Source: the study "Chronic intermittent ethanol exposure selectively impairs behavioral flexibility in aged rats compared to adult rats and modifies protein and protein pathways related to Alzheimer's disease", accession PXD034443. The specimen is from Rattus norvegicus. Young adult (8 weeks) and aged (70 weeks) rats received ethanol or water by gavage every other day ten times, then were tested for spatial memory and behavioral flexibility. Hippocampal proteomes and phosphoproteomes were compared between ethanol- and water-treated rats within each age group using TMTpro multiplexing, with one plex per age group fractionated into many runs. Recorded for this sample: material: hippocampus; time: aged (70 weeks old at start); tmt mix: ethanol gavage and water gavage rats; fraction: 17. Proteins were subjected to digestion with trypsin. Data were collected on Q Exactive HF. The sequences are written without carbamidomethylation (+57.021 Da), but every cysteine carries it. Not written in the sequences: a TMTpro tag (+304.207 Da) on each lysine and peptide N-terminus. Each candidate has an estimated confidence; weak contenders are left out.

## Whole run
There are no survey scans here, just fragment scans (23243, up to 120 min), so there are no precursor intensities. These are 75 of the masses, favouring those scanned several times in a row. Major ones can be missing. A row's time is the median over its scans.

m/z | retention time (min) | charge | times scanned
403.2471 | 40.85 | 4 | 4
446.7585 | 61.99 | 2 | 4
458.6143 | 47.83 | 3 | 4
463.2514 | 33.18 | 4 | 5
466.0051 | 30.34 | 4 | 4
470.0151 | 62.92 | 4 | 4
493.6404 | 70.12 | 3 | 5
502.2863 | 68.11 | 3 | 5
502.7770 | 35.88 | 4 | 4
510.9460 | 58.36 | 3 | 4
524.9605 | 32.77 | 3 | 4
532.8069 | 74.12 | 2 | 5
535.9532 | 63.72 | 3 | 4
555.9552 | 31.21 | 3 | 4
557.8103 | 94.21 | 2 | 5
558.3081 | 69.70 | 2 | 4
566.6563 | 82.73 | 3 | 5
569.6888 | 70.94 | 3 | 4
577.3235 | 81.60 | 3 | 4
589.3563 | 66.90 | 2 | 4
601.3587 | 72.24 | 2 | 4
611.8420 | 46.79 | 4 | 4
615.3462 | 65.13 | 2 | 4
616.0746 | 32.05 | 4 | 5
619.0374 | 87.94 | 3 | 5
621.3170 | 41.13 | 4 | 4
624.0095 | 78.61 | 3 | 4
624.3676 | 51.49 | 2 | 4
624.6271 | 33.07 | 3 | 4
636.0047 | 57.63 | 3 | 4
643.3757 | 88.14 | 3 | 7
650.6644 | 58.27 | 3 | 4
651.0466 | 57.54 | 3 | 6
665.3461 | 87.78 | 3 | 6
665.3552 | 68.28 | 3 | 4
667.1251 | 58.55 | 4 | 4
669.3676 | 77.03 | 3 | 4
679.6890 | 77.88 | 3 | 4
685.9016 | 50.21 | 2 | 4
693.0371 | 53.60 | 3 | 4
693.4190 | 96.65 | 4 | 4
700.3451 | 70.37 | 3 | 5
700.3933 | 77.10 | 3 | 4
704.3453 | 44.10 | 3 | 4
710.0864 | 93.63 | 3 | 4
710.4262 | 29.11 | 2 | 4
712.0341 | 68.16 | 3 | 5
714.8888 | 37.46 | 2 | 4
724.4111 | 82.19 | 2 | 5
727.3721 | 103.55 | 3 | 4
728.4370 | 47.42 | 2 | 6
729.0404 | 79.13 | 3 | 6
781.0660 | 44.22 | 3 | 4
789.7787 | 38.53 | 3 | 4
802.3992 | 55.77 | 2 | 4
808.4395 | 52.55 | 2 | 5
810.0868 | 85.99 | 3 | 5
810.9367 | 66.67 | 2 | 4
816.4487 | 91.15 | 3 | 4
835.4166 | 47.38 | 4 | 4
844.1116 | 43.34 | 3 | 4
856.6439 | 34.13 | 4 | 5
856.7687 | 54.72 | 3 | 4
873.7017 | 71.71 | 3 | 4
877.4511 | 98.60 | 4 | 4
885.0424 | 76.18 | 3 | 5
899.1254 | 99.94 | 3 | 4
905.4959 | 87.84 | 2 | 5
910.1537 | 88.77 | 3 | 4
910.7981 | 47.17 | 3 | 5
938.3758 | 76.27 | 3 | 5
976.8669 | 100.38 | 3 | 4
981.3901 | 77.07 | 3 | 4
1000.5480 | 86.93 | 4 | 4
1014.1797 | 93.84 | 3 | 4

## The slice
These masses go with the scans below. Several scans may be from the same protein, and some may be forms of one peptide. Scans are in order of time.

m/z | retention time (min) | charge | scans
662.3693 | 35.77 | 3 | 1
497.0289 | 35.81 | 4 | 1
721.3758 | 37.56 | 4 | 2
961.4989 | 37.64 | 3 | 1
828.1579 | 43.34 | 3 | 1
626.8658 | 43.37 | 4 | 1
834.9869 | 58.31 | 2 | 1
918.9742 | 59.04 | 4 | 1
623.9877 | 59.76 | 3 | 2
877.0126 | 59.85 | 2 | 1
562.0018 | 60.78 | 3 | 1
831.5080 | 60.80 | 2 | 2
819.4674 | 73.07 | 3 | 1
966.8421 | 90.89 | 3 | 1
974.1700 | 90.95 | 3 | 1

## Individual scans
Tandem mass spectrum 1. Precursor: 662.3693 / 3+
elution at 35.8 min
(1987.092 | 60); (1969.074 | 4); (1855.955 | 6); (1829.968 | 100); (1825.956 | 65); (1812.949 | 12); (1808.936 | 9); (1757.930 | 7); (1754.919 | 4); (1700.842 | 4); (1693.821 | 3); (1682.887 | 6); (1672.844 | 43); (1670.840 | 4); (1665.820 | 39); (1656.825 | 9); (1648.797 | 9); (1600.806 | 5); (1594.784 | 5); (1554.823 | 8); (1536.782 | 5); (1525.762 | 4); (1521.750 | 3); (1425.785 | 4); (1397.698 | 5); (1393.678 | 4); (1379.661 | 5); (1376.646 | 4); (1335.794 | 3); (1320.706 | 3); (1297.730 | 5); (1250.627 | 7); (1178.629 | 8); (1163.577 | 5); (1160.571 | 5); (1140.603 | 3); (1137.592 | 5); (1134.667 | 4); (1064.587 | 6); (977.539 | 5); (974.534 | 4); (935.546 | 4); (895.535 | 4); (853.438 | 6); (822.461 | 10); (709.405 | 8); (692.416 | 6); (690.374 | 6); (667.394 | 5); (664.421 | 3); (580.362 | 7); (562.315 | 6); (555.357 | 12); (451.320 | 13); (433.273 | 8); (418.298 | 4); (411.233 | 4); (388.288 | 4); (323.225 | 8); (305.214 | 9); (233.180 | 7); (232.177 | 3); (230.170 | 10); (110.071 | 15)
Assignments:
110.071	imm. H
451.320	y1+
555.357	b2+
305.214	whole tag
709.405	y3+
580.362	y2+
692.416	b3+
411.233	b4++
418.298	b1+
664.421	a3+
Interpretation: LHHELENVEEK
Probability correct: 90%
Alternatives: none
Protein: MTCL family member 3 (Mtcl3, A0ABK0L8H3)

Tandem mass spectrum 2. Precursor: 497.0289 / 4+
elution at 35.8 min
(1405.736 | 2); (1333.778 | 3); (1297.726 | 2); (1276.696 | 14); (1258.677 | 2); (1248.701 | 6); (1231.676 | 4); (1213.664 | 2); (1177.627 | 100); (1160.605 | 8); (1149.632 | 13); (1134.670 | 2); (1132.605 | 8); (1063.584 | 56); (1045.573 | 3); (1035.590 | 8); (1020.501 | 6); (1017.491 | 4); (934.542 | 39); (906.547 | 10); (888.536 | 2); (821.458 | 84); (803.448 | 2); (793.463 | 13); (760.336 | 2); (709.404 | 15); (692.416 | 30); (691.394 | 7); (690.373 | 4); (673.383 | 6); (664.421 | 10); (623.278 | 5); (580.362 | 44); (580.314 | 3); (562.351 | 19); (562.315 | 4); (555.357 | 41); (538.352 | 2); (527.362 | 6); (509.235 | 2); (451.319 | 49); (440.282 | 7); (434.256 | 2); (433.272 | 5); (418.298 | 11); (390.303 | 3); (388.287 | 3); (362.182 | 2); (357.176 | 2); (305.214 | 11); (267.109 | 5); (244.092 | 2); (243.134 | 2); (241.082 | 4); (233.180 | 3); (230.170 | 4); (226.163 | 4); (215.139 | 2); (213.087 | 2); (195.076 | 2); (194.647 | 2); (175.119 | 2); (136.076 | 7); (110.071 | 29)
The same neutral mass as scan 1, at another charge and at about the same time. The peaks in common include scan 1's b1+, b2+, b3+, y1+, y2+ and y3+.
Assignments:
1177.627	b7+
821.458	b4+
1063.584	b6+
451.319	y1+
580.362	y2+
555.357	b2+
934.542	b5+
692.416	b3+
110.071	imm. H
562.351	y2-H2O+
709.404	y3+
1276.696	b8+
1149.632	a7+
793.463	a4+
305.214	whole tag
418.298	b1+
664.421	a3+
906.547	a5+
1160.605	b7-NH3+
1035.590	a6+
691.394	y3-H2O+
527.362	a2+
1248.701	a8+
267.109	int(HE)
226.163	y1++
1045.573	b6-H2O+
580.314	b7-H2O++
390.303	a1+
509.235	int(HELE)
357.176	int(LEN)
244.092	int(EN)
1405.736	b9+
803.448	b4-H2O+
1258.677	b8-H2O+
243.134	int(EL)
215.139	int(EL-CO)
Interpretation: LHHELENVEEK
Probability correct: 99%
Alternatives: none
Protein: MTCL family member 3 (Mtcl3, A0ABK0L8H3)

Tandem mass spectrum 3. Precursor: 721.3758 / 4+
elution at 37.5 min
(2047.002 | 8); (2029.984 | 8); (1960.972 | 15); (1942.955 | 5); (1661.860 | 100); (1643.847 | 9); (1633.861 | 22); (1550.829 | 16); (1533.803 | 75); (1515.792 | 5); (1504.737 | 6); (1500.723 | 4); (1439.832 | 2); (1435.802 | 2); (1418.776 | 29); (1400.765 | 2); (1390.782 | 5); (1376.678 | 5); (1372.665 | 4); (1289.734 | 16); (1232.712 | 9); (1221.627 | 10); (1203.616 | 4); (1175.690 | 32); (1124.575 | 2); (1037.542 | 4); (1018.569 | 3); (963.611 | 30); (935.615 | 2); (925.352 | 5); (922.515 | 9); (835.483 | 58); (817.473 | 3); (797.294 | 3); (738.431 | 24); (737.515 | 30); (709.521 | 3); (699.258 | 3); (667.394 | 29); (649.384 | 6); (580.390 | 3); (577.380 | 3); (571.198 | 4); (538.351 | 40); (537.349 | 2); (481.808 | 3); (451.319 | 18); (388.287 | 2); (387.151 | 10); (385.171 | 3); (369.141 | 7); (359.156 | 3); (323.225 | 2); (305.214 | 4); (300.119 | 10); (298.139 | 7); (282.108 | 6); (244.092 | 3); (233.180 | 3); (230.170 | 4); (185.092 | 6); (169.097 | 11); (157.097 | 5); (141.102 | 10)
Assignments:
1661.860	b10+
1533.803	b9+
835.483	y5+
538.351	y2+
1175.690	b5+
737.515	b1+
963.611	b3+
667.394	y3+
1418.776	b8+
738.431	y4+
1633.861	a10+
451.319	y1+
1289.734	b7+
1960.972	b13+
169.097	int(PA)
387.151	int(PSDS)
141.102	int(PA-CO)
300.119	int(PSD)
1221.627	y9+
1643.847	b10-H2O+
1232.712	b6+
922.515	y6+
2029.984	b14-H2O+
298.139	int(PAE)
185.092	int(PS)
649.384	y3-H2O+
282.108	int(PSD-H2O)
157.097	int(PS-CO)
1390.782	a8+
1515.792	b9-H2O+
1942.955	b13-H2O+
305.214	whole tag
1037.542	y7+
571.198	int(PDGGED)
1203.616	y9-H2O+
244.092	int(DQ)
817.473	y5-H2O+
709.521	a1+
385.171	int(SPAE)
935.615	a3+
1124.575	y8+
1400.765	b8-H2O+
Interpretation: KPEPDGGEDQPSDSPAESK
Probability correct: 99%
Alternatives: none
Protein: ubiquitinyl hydrolase 1 (Otud7b, A0A0G2K5N0)

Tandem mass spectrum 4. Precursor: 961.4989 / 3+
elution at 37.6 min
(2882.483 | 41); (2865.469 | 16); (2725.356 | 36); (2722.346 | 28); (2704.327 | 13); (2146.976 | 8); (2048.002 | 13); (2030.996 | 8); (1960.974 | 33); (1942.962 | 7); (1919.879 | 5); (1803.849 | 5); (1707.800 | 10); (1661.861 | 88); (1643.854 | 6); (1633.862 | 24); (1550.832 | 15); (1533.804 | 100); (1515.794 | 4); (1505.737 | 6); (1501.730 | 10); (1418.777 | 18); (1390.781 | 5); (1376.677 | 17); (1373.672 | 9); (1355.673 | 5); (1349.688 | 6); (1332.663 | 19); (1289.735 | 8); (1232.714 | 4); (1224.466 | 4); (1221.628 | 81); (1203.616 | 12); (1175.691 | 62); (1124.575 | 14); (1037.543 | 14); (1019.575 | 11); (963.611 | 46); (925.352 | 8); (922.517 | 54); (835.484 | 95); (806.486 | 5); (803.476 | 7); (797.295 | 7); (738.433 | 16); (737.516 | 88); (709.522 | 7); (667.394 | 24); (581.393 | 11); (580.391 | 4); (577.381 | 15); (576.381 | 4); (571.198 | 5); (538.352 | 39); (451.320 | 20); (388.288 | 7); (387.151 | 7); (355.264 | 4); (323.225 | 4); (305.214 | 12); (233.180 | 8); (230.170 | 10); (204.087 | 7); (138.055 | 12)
Same neutral mass as scan 3, in a different charge state and at about the same time. Recurring here: scan 3's y2+, y3+, y4+, y5+, y6+, y7+, y8+ and y9+.
Assignments:
1533.804	b9+
835.484	y5+
1661.861	b10+
737.516	b1+
1221.628	y9+
1175.691	b5+
922.517	y6+
963.611	b3+
2882.483	prec+
538.352	y2+
1960.974	b13+
667.394	y3+
1633.862	a10+
451.320	y1+
1332.663	y10-NH3+
1418.777	b8+
738.433	y4+
1124.575	y8+
1037.543	y7+
2048.002	b14+
305.214	whole tag
1203.616	y9-H2O+
1707.800	y14+
2030.996	b14-NH3+
1289.735	b7+
709.522	a1+
1942.962	b13-H2O+
387.151	int(PSDS)
1349.688	y10+
1643.854	b10-H2O+
1390.781	a8+
1919.879	y16+
571.198	int(PDGGED)
1232.714	b6+
1515.794	b9-H2O+
Interpretation: KPEPDGGEDQPSDSPAESK
Probability correct: 99%
Alternatives: none
Protein: ubiquitinyl hydrolase 1 (Otud7b, A0A0G2K5N0)

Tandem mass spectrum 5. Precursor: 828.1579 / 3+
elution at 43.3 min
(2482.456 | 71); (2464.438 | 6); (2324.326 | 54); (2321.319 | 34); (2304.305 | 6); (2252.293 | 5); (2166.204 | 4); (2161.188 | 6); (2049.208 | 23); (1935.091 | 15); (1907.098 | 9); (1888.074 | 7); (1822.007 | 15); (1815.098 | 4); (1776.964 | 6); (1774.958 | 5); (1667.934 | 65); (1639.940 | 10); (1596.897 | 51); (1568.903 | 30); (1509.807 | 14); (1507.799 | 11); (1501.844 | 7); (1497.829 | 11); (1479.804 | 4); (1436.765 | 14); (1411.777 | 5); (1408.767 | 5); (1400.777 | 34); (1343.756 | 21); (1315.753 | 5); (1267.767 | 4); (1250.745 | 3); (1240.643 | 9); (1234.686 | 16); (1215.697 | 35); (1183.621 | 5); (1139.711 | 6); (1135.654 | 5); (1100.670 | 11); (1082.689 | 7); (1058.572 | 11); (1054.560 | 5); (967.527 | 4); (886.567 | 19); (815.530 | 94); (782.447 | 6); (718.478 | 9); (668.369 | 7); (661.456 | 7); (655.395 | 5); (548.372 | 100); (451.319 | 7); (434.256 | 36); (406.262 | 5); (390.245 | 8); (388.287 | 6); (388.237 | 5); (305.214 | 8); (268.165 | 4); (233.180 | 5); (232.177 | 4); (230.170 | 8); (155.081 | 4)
Assignments:
548.372	y2+
815.530	y5+
2482.456	prec+
1667.934	b10+
1596.897	b9+
434.256	b1+
1215.697	b5+
1400.777	b7+
1568.903	a9+
2049.208	y14+
1343.756	b6+
886.567	y6+
1935.091	b13+
1822.007	b12+
1497.829	b8+
1100.670	b4+
1639.940	a10+
1907.098	a13+
718.478	y4+
305.214	whole tag
668.369	b3+
451.319	y1+
661.456	y3+
1082.689	y8+
1139.711	y9+
782.447	int(PHKD)
1315.753	a6+
406.262	a1+
1815.098	y12+
967.527	int(PHKDQG)
1267.767	y10+
155.081	int(GP)
268.165	int(PVA)
1250.745	y10-NH3+
Interpretation: EPHKDQGPVAPGLPK
Probability correct: 99%
Alternatives: none
Protein: Microtubule-associated protein 6 (Map6, Q63560)

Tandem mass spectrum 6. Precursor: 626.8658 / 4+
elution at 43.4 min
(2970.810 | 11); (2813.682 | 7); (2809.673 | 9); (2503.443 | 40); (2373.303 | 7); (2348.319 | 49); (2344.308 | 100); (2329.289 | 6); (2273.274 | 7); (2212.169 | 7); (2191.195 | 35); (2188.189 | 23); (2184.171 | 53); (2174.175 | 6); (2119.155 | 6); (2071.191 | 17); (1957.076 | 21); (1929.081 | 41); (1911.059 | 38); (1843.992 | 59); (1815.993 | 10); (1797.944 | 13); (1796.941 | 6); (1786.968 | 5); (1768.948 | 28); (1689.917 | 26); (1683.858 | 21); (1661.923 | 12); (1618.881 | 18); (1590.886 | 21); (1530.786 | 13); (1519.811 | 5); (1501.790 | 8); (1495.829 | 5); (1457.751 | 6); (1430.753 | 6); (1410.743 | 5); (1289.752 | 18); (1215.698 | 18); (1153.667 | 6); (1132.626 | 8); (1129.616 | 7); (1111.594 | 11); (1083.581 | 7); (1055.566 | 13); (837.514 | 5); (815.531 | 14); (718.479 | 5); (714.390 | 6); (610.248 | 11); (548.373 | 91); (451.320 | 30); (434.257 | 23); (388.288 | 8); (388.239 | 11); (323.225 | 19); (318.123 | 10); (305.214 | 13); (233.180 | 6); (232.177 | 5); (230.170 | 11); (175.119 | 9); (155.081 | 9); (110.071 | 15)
Assignments: none made
Interpretation: unidentified

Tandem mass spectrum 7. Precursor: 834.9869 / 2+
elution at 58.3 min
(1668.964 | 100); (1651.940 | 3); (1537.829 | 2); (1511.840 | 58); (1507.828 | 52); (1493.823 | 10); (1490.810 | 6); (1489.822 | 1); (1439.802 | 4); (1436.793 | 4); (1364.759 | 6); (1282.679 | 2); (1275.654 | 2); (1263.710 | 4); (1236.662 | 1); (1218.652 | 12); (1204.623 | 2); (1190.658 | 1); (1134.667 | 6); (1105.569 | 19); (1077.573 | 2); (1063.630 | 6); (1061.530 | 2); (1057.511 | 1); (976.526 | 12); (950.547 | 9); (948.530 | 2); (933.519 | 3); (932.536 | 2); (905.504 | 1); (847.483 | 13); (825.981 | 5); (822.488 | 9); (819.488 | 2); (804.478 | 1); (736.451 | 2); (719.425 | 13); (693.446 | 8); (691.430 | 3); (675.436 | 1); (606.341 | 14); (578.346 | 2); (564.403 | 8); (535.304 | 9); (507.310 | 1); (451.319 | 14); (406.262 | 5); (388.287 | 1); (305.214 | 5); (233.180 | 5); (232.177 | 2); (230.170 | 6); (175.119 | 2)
Assignments:
1668.964	prec+
1105.569	b7+
451.319	y1+
606.341	b3+
719.425	b4+
847.483	b5+
976.526	b6+
1218.652	b8+
822.488	y4+
535.304	b2+
950.547	y5+
564.403	y2+
693.446	y3+
1134.667	y7+
1063.630	y6+
406.262	b1+
305.214	whole tag
825.981	prec-H2O++
1263.710	y8+
933.519	y5-NH3+
691.430	a4+
1077.573	a7+
578.346	a3+
819.488	a5+
948.530	a6+
932.536	y5-H2O+
675.436	y3-H2O+
804.478	y4-H2O+
507.310	a2+
1190.658	a8+
Interpretation: TEALQEELK
Probability correct: 99%
Alternatives: none
Protein: MTCL family member 3 (Mtcl3, A0ABK0L8H3)

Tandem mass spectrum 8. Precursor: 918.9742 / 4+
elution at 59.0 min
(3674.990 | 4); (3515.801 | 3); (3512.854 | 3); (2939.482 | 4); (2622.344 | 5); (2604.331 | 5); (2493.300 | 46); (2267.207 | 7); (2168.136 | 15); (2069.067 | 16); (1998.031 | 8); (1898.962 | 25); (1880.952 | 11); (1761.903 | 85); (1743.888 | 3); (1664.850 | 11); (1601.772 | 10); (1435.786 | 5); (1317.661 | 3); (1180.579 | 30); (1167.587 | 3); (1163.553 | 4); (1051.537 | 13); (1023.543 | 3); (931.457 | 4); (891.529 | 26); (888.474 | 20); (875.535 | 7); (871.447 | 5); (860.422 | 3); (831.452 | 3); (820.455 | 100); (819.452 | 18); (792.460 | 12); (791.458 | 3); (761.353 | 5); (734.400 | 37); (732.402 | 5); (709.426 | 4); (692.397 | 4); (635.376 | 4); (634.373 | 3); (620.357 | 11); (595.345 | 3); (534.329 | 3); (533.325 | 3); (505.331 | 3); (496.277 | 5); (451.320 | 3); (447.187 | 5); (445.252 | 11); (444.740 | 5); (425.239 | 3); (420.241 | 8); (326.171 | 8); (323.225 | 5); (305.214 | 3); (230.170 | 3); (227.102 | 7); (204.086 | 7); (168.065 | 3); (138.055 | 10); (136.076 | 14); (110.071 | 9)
Assignments: none made
Interpretation: no confident match

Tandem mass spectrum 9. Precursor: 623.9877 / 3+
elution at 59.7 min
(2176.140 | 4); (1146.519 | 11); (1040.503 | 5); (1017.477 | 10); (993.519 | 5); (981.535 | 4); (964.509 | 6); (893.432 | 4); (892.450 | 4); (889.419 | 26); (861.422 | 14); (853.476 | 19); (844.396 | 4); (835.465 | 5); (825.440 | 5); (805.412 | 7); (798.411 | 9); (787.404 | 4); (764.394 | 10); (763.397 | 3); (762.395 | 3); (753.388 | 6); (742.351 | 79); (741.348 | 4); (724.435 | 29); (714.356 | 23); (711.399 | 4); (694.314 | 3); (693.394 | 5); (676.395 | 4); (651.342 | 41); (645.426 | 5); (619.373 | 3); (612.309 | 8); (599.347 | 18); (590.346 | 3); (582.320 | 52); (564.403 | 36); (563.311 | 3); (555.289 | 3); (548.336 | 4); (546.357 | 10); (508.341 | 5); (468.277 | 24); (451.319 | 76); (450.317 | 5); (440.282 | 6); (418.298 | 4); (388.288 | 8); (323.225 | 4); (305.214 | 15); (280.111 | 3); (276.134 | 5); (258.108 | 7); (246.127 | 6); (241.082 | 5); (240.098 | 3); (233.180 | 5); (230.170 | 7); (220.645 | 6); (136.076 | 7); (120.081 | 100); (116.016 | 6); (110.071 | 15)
Assignments:
120.081	imm. F
742.351	b3+
451.319	y1+
582.320	b2+
564.403	y2+
724.435	y3+
889.419	b4+
468.277	b1+
714.356	a3+
853.476	y4+
305.214	whole tag
861.422	a4+
1146.519	b6+
1017.477	b5+
258.108	int(QE)
136.076	imm. Y
440.282	a1+
964.509	y5-NH3+
276.134	int(FQ)
835.465	y4-H2O+
981.535	y5+
240.098	int(QE-H2O)
Interpretation: YNCFQECLK
Probability correct: 99%
Alternatives: none
Protein: Isoleucine--tRNA ligase, cytoplasmic (Iars1, F1LS86)

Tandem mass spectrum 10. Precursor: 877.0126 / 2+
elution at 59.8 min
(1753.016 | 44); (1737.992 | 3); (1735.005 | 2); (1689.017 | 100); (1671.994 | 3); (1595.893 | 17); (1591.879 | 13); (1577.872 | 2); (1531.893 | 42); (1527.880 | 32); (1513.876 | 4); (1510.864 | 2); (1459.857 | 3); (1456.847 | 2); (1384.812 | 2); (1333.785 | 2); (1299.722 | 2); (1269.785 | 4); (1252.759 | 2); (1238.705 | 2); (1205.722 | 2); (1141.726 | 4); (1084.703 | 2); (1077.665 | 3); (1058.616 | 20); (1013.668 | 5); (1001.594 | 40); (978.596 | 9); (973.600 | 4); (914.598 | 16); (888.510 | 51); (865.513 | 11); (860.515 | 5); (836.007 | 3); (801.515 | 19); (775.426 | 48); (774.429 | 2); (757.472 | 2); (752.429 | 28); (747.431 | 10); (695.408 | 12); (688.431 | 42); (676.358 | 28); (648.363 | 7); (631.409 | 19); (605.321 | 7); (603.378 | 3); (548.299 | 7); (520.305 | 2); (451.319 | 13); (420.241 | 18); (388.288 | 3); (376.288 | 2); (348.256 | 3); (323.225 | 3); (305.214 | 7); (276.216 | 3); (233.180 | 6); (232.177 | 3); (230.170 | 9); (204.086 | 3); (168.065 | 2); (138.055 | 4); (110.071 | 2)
Assignments:
888.510	b6+
775.426	b5+
1753.016	prec+
688.431	y4-CH4SO+
1001.594	b7+
752.429	y4+
676.358	b4+
1058.616	b8+
801.515	y5-CH4SO+
631.409	y3-CH4SO+
420.241	b1+
914.598	y6-CH4SO+
451.319	y1+
695.408	y3+
865.513	y5+
747.431	a5+
978.596	y6+
305.214	whole tag
605.321	b3+
548.299	b2+
648.363	a4+
1013.668	y7-CH4SO+
860.515	a6+
973.600	a7+
1269.785	y10-CH4SO+
1141.726	y9-CH4SO+
1077.665	y7+
520.305	a2+
1333.785	y10+
1238.705	b10-CH4SO+
1205.722	y9+
1084.703	y8-CH4SO+
Interpretation: DQGAVLLGPM[+15.9949]K
Probability correct: 99%
Alternatives: none
Protein: Microtubule-associated protein 6 (Map6, Q63560)

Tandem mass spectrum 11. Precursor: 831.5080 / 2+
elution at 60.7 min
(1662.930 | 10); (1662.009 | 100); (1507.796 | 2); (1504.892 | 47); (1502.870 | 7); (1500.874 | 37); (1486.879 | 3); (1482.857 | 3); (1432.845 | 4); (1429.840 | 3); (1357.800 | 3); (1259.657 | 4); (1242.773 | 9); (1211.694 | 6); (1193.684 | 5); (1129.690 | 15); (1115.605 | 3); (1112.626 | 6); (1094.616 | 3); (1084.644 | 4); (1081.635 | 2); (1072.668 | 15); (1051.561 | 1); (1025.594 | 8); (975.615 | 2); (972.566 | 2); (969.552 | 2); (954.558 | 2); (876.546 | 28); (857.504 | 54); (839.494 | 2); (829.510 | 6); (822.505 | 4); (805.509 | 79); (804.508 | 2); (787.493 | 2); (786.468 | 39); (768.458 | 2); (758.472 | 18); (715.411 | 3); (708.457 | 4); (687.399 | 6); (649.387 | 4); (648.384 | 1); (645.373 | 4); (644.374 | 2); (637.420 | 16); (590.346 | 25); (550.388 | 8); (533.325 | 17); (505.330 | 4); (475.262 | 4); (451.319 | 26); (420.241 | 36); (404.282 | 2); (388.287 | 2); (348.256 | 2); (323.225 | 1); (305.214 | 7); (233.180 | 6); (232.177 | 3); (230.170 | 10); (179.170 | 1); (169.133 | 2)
Assignments:
1662.009	prec+
805.509	y5+
857.504	b6+
786.468	b5+
420.241	b1+
876.546	y6+
451.319	y1+
590.346	b3+
533.325	b2+
637.420	y3+
1072.668	y8+
1129.690	y9+
1242.773	y10+
550.388	y2+
1025.594	b8+
305.214	whole tag
1112.626	b9+
1211.694	b10+
687.399	b4+
829.510	a6+
1193.684	b10-H2O+
505.330	a2+
822.505	prec-H2O++
708.457	y4+
1094.616	b9-H2O+
787.493	y5-H2O+
839.494	b6-H2O+
975.615	y7+
954.558	b7+
768.458	b5-H2O+
Interpretation: DLGPVAPASVK
Probability correct: 99%
Alternatives: none
Protein: Microtubule-associated protein 6 (Map6, Q63560)
Likely interfering peptide: VGSPLTLTDAQTR/2 at m/z 831.97, with y4+ 475.262, b5+ 758.472, y10+ 1115.605, y12+ 1259.657

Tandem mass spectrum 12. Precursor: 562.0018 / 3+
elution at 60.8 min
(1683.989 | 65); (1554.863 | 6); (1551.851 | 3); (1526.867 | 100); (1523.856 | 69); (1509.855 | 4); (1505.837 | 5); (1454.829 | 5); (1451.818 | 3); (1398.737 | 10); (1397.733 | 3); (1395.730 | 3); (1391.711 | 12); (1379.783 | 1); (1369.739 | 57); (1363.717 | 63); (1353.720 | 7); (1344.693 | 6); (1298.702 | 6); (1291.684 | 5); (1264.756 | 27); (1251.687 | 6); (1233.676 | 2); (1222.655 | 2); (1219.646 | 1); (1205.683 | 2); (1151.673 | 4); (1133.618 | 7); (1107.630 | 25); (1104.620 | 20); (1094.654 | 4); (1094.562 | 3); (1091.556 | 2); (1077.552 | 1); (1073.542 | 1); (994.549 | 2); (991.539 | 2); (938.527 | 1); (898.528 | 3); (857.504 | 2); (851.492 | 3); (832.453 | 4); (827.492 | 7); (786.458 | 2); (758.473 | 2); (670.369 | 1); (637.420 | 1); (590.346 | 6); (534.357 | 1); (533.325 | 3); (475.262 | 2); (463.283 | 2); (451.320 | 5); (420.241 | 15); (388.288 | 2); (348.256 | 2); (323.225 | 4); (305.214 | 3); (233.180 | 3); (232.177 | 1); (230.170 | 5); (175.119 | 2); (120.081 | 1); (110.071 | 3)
Assignments: none made
Interpretation: not identified

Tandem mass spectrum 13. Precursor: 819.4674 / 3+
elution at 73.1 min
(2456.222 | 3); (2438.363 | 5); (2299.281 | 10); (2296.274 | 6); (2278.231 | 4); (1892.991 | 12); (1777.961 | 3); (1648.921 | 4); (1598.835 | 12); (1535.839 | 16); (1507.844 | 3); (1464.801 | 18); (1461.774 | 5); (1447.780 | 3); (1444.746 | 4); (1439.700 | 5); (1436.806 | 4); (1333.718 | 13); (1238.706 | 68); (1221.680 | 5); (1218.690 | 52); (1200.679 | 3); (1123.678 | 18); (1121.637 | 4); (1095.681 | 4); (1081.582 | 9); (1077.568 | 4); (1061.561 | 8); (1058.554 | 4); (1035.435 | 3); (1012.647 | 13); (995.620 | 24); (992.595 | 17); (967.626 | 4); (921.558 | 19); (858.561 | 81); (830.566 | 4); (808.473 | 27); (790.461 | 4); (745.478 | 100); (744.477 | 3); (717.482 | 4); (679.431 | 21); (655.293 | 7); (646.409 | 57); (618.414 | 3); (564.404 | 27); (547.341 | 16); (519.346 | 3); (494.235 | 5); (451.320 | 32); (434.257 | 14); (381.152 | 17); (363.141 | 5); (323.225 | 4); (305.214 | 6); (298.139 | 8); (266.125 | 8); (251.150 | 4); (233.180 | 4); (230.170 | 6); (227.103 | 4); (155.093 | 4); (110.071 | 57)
Assignments:
745.478	b4+
858.561	b5+
1238.706	b8+
110.071	imm. H
646.409	b3+
1218.690	y8+
451.320	y1+
808.473	y4+
564.404	y2+
995.620	b6+
679.431	y3+
921.558	y5+
1464.801	b10+
1123.678	b7+
992.595	y6+
381.152	int(HQD)
1535.839	b11+
547.341	b2+
434.257	b1+
1333.718	y9+
1892.991	b14+
1598.835	y11+
266.125	int(HQ)
298.139	int(PEA)
655.293	int(PEALED)
305.214	whole tag
1221.680	b8-NH3+
494.235	int(IHQD)
1461.774	y10+
717.482	a4+
1095.681	a7+
227.103	int(PE)
967.626	a6+
830.566	a5+
1436.806	a10+
1444.746	y10-NH3+
1648.921	b12+
1121.637	y7+
790.461	y4-H2O+
251.150	int(IH)
1200.679	y8-H2O+
1777.961	b13+
519.346	a2+
618.414	a3+
1447.780	b10-NH3+
1507.844	a11+
Interpretation: EIVVIHQDPEALEDIK
Probability correct: 99%
Alternatives: none
Protein: Isoleucine--tRNA ligase, cytoplasmic (Iars1, F1LS86)

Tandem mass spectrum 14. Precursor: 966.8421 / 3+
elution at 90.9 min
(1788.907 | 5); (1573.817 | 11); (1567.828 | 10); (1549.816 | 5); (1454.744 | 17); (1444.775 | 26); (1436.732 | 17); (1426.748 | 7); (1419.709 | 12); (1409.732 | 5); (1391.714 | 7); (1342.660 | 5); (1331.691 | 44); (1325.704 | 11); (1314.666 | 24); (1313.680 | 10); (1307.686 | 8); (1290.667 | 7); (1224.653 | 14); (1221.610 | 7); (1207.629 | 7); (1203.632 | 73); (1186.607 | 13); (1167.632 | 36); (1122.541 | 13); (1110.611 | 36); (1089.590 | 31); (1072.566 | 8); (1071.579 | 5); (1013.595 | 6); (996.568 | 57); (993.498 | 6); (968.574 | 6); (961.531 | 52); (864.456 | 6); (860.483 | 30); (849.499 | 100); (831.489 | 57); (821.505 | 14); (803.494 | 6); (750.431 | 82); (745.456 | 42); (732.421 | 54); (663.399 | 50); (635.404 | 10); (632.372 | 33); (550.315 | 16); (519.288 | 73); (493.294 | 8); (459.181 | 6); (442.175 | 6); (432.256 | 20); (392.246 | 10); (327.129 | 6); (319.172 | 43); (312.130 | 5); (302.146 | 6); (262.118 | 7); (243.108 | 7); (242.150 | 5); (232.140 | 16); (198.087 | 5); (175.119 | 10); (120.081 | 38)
Assignments:
849.499	b6+
750.431	b5+
519.288	y5+
1203.632	y11+
996.568	b7+
831.489	b6-H2O+
732.421	b5-H2O+
961.531	y9+
663.399	b4+
1331.691	y12+
319.172	y3+
745.456	y7+
120.081	imm. F
1167.632	b9+
1110.611	b8+
632.372	y6+
1089.590	y10+
860.483	y8+
1444.775	y13+
1314.666	y12-NH3+
432.256	y4+
1436.732	b12-H2O+
1454.744	b12+
550.315	b3+
232.140	y2+
1224.653	b10+
821.505	a6+
1186.607	y11-NH3+
1325.704	b11+
1573.817	y14+
1313.680	y12-H2O+
635.404	a4+
392.246	b1+
1567.828	b13+
175.119	y1+
493.294	b2+
1072.566	y10-NH3+
1307.686	b11-H2O+
243.108	int(QN)
1426.748	a12+
262.118	int(FN)
1207.629	b10-NH3+
968.574	a7+
459.181	int(NQTD)
302.146	y3-NH3+
1788.907	y17+
1549.816	b13-H2O+
242.150	int(LQ)
1071.579	y10-H2O+
Interpretation: STGLSVFNGGTELQNQTDLLSLSGR
Probability correct: 99%
Alternatives: none
Protein: Isoleucine--tRNA ligase, cytoplasmic (Iars1, F1LS86)

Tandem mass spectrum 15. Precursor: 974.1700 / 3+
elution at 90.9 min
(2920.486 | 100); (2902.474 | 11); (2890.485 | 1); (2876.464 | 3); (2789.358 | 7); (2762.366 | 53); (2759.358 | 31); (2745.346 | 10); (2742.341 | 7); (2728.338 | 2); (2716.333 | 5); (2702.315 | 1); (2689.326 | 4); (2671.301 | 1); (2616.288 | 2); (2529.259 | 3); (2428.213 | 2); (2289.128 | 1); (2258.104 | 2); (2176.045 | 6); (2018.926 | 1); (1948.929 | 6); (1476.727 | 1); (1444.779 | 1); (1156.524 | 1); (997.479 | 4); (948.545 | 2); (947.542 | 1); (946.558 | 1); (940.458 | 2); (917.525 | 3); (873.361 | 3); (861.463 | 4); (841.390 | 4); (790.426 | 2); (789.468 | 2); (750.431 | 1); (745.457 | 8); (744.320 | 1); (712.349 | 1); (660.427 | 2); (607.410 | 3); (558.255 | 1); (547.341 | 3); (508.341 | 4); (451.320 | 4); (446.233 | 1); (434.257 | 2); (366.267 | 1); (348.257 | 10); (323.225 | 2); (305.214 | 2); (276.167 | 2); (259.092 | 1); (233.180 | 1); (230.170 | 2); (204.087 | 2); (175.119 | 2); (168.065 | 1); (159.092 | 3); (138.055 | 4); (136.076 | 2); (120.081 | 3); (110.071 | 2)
Assignments:
2920.486	prec+
745.457	y7+
2176.045	b18+
2529.259	y24+
120.081	imm. F
175.119	y1+
305.214	whole tag
2428.213	y23+
2258.104	y21+
750.431	b5+
1476.727	b12+
1444.779	y13+
2289.128	b19+
Interpretation: STGLSVFNGGTELQNQTDLLSLSGR, carrying a sodium ion in place of a proton (+21.982 Da) at an undetermined site
Probability correct: 40%
Alternatives: none
Protein: Isoleucine--tRNA ligase, cytoplasmic (Iars1, F1LS86), if the peptide is right

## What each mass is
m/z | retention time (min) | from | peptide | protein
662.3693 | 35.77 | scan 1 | LHHELENVEEK | Mtcl3
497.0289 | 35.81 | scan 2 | LHHELENVEEK | Mtcl3
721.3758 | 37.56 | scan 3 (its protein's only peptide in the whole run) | KPEPDGGEDQPSDSPAESK | Otud7b (rests on one peptide)
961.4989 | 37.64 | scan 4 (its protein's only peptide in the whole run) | KPEPDGGEDQPSDSPAESK | Otud7b (rests on one peptide)
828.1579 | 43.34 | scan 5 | EPHKDQGPVAPGLPK | Map6
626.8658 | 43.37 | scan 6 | unknown | -
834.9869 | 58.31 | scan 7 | TEALQEELK | Mtcl3
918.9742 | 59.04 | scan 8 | unknown | -
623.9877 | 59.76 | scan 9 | YNCFQECLK | Iars1
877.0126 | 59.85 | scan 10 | DQGAVLLGPM[+15.9949]K | Map6
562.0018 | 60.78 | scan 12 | unknown | -
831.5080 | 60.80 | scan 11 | DLGPVAPASVK | Map6
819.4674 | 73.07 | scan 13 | EIVVIHQDPEALEDIK | Iars1
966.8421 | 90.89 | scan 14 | STGLSVFNGGTELQNQTDLLSLSGR | Iars1
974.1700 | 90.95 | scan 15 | STGLSVFNGGTELQNQTDLLSLSGR with a sodium ion in place of a proton (+21.982 Da) (unlocalised) (only a guess) | Iars1, if the peptide is right

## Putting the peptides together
- Scans 1, 2 and 7: 2 peptides of MTCL family member 3 (Mtcl3, A0ABK0L8H3). These scans cover residues 448-458 and 695-703 of its 974 residues.
- Scans 5, 10 and 11: 3 peptides of Microtubule-associated protein 6 (Map6, Q63560). These scans cover residues 631-645 and 690-711 of its 952 residues.
- Scans 9, 13 and 14: 3 peptides of Isoleucine--tRNA ligase, cytoplasmic (Iars1, F1LS86). These scans cover residues 25-33, 849-864 and 1126-1150 of its 1262 residues. Scan 15 may belong here too.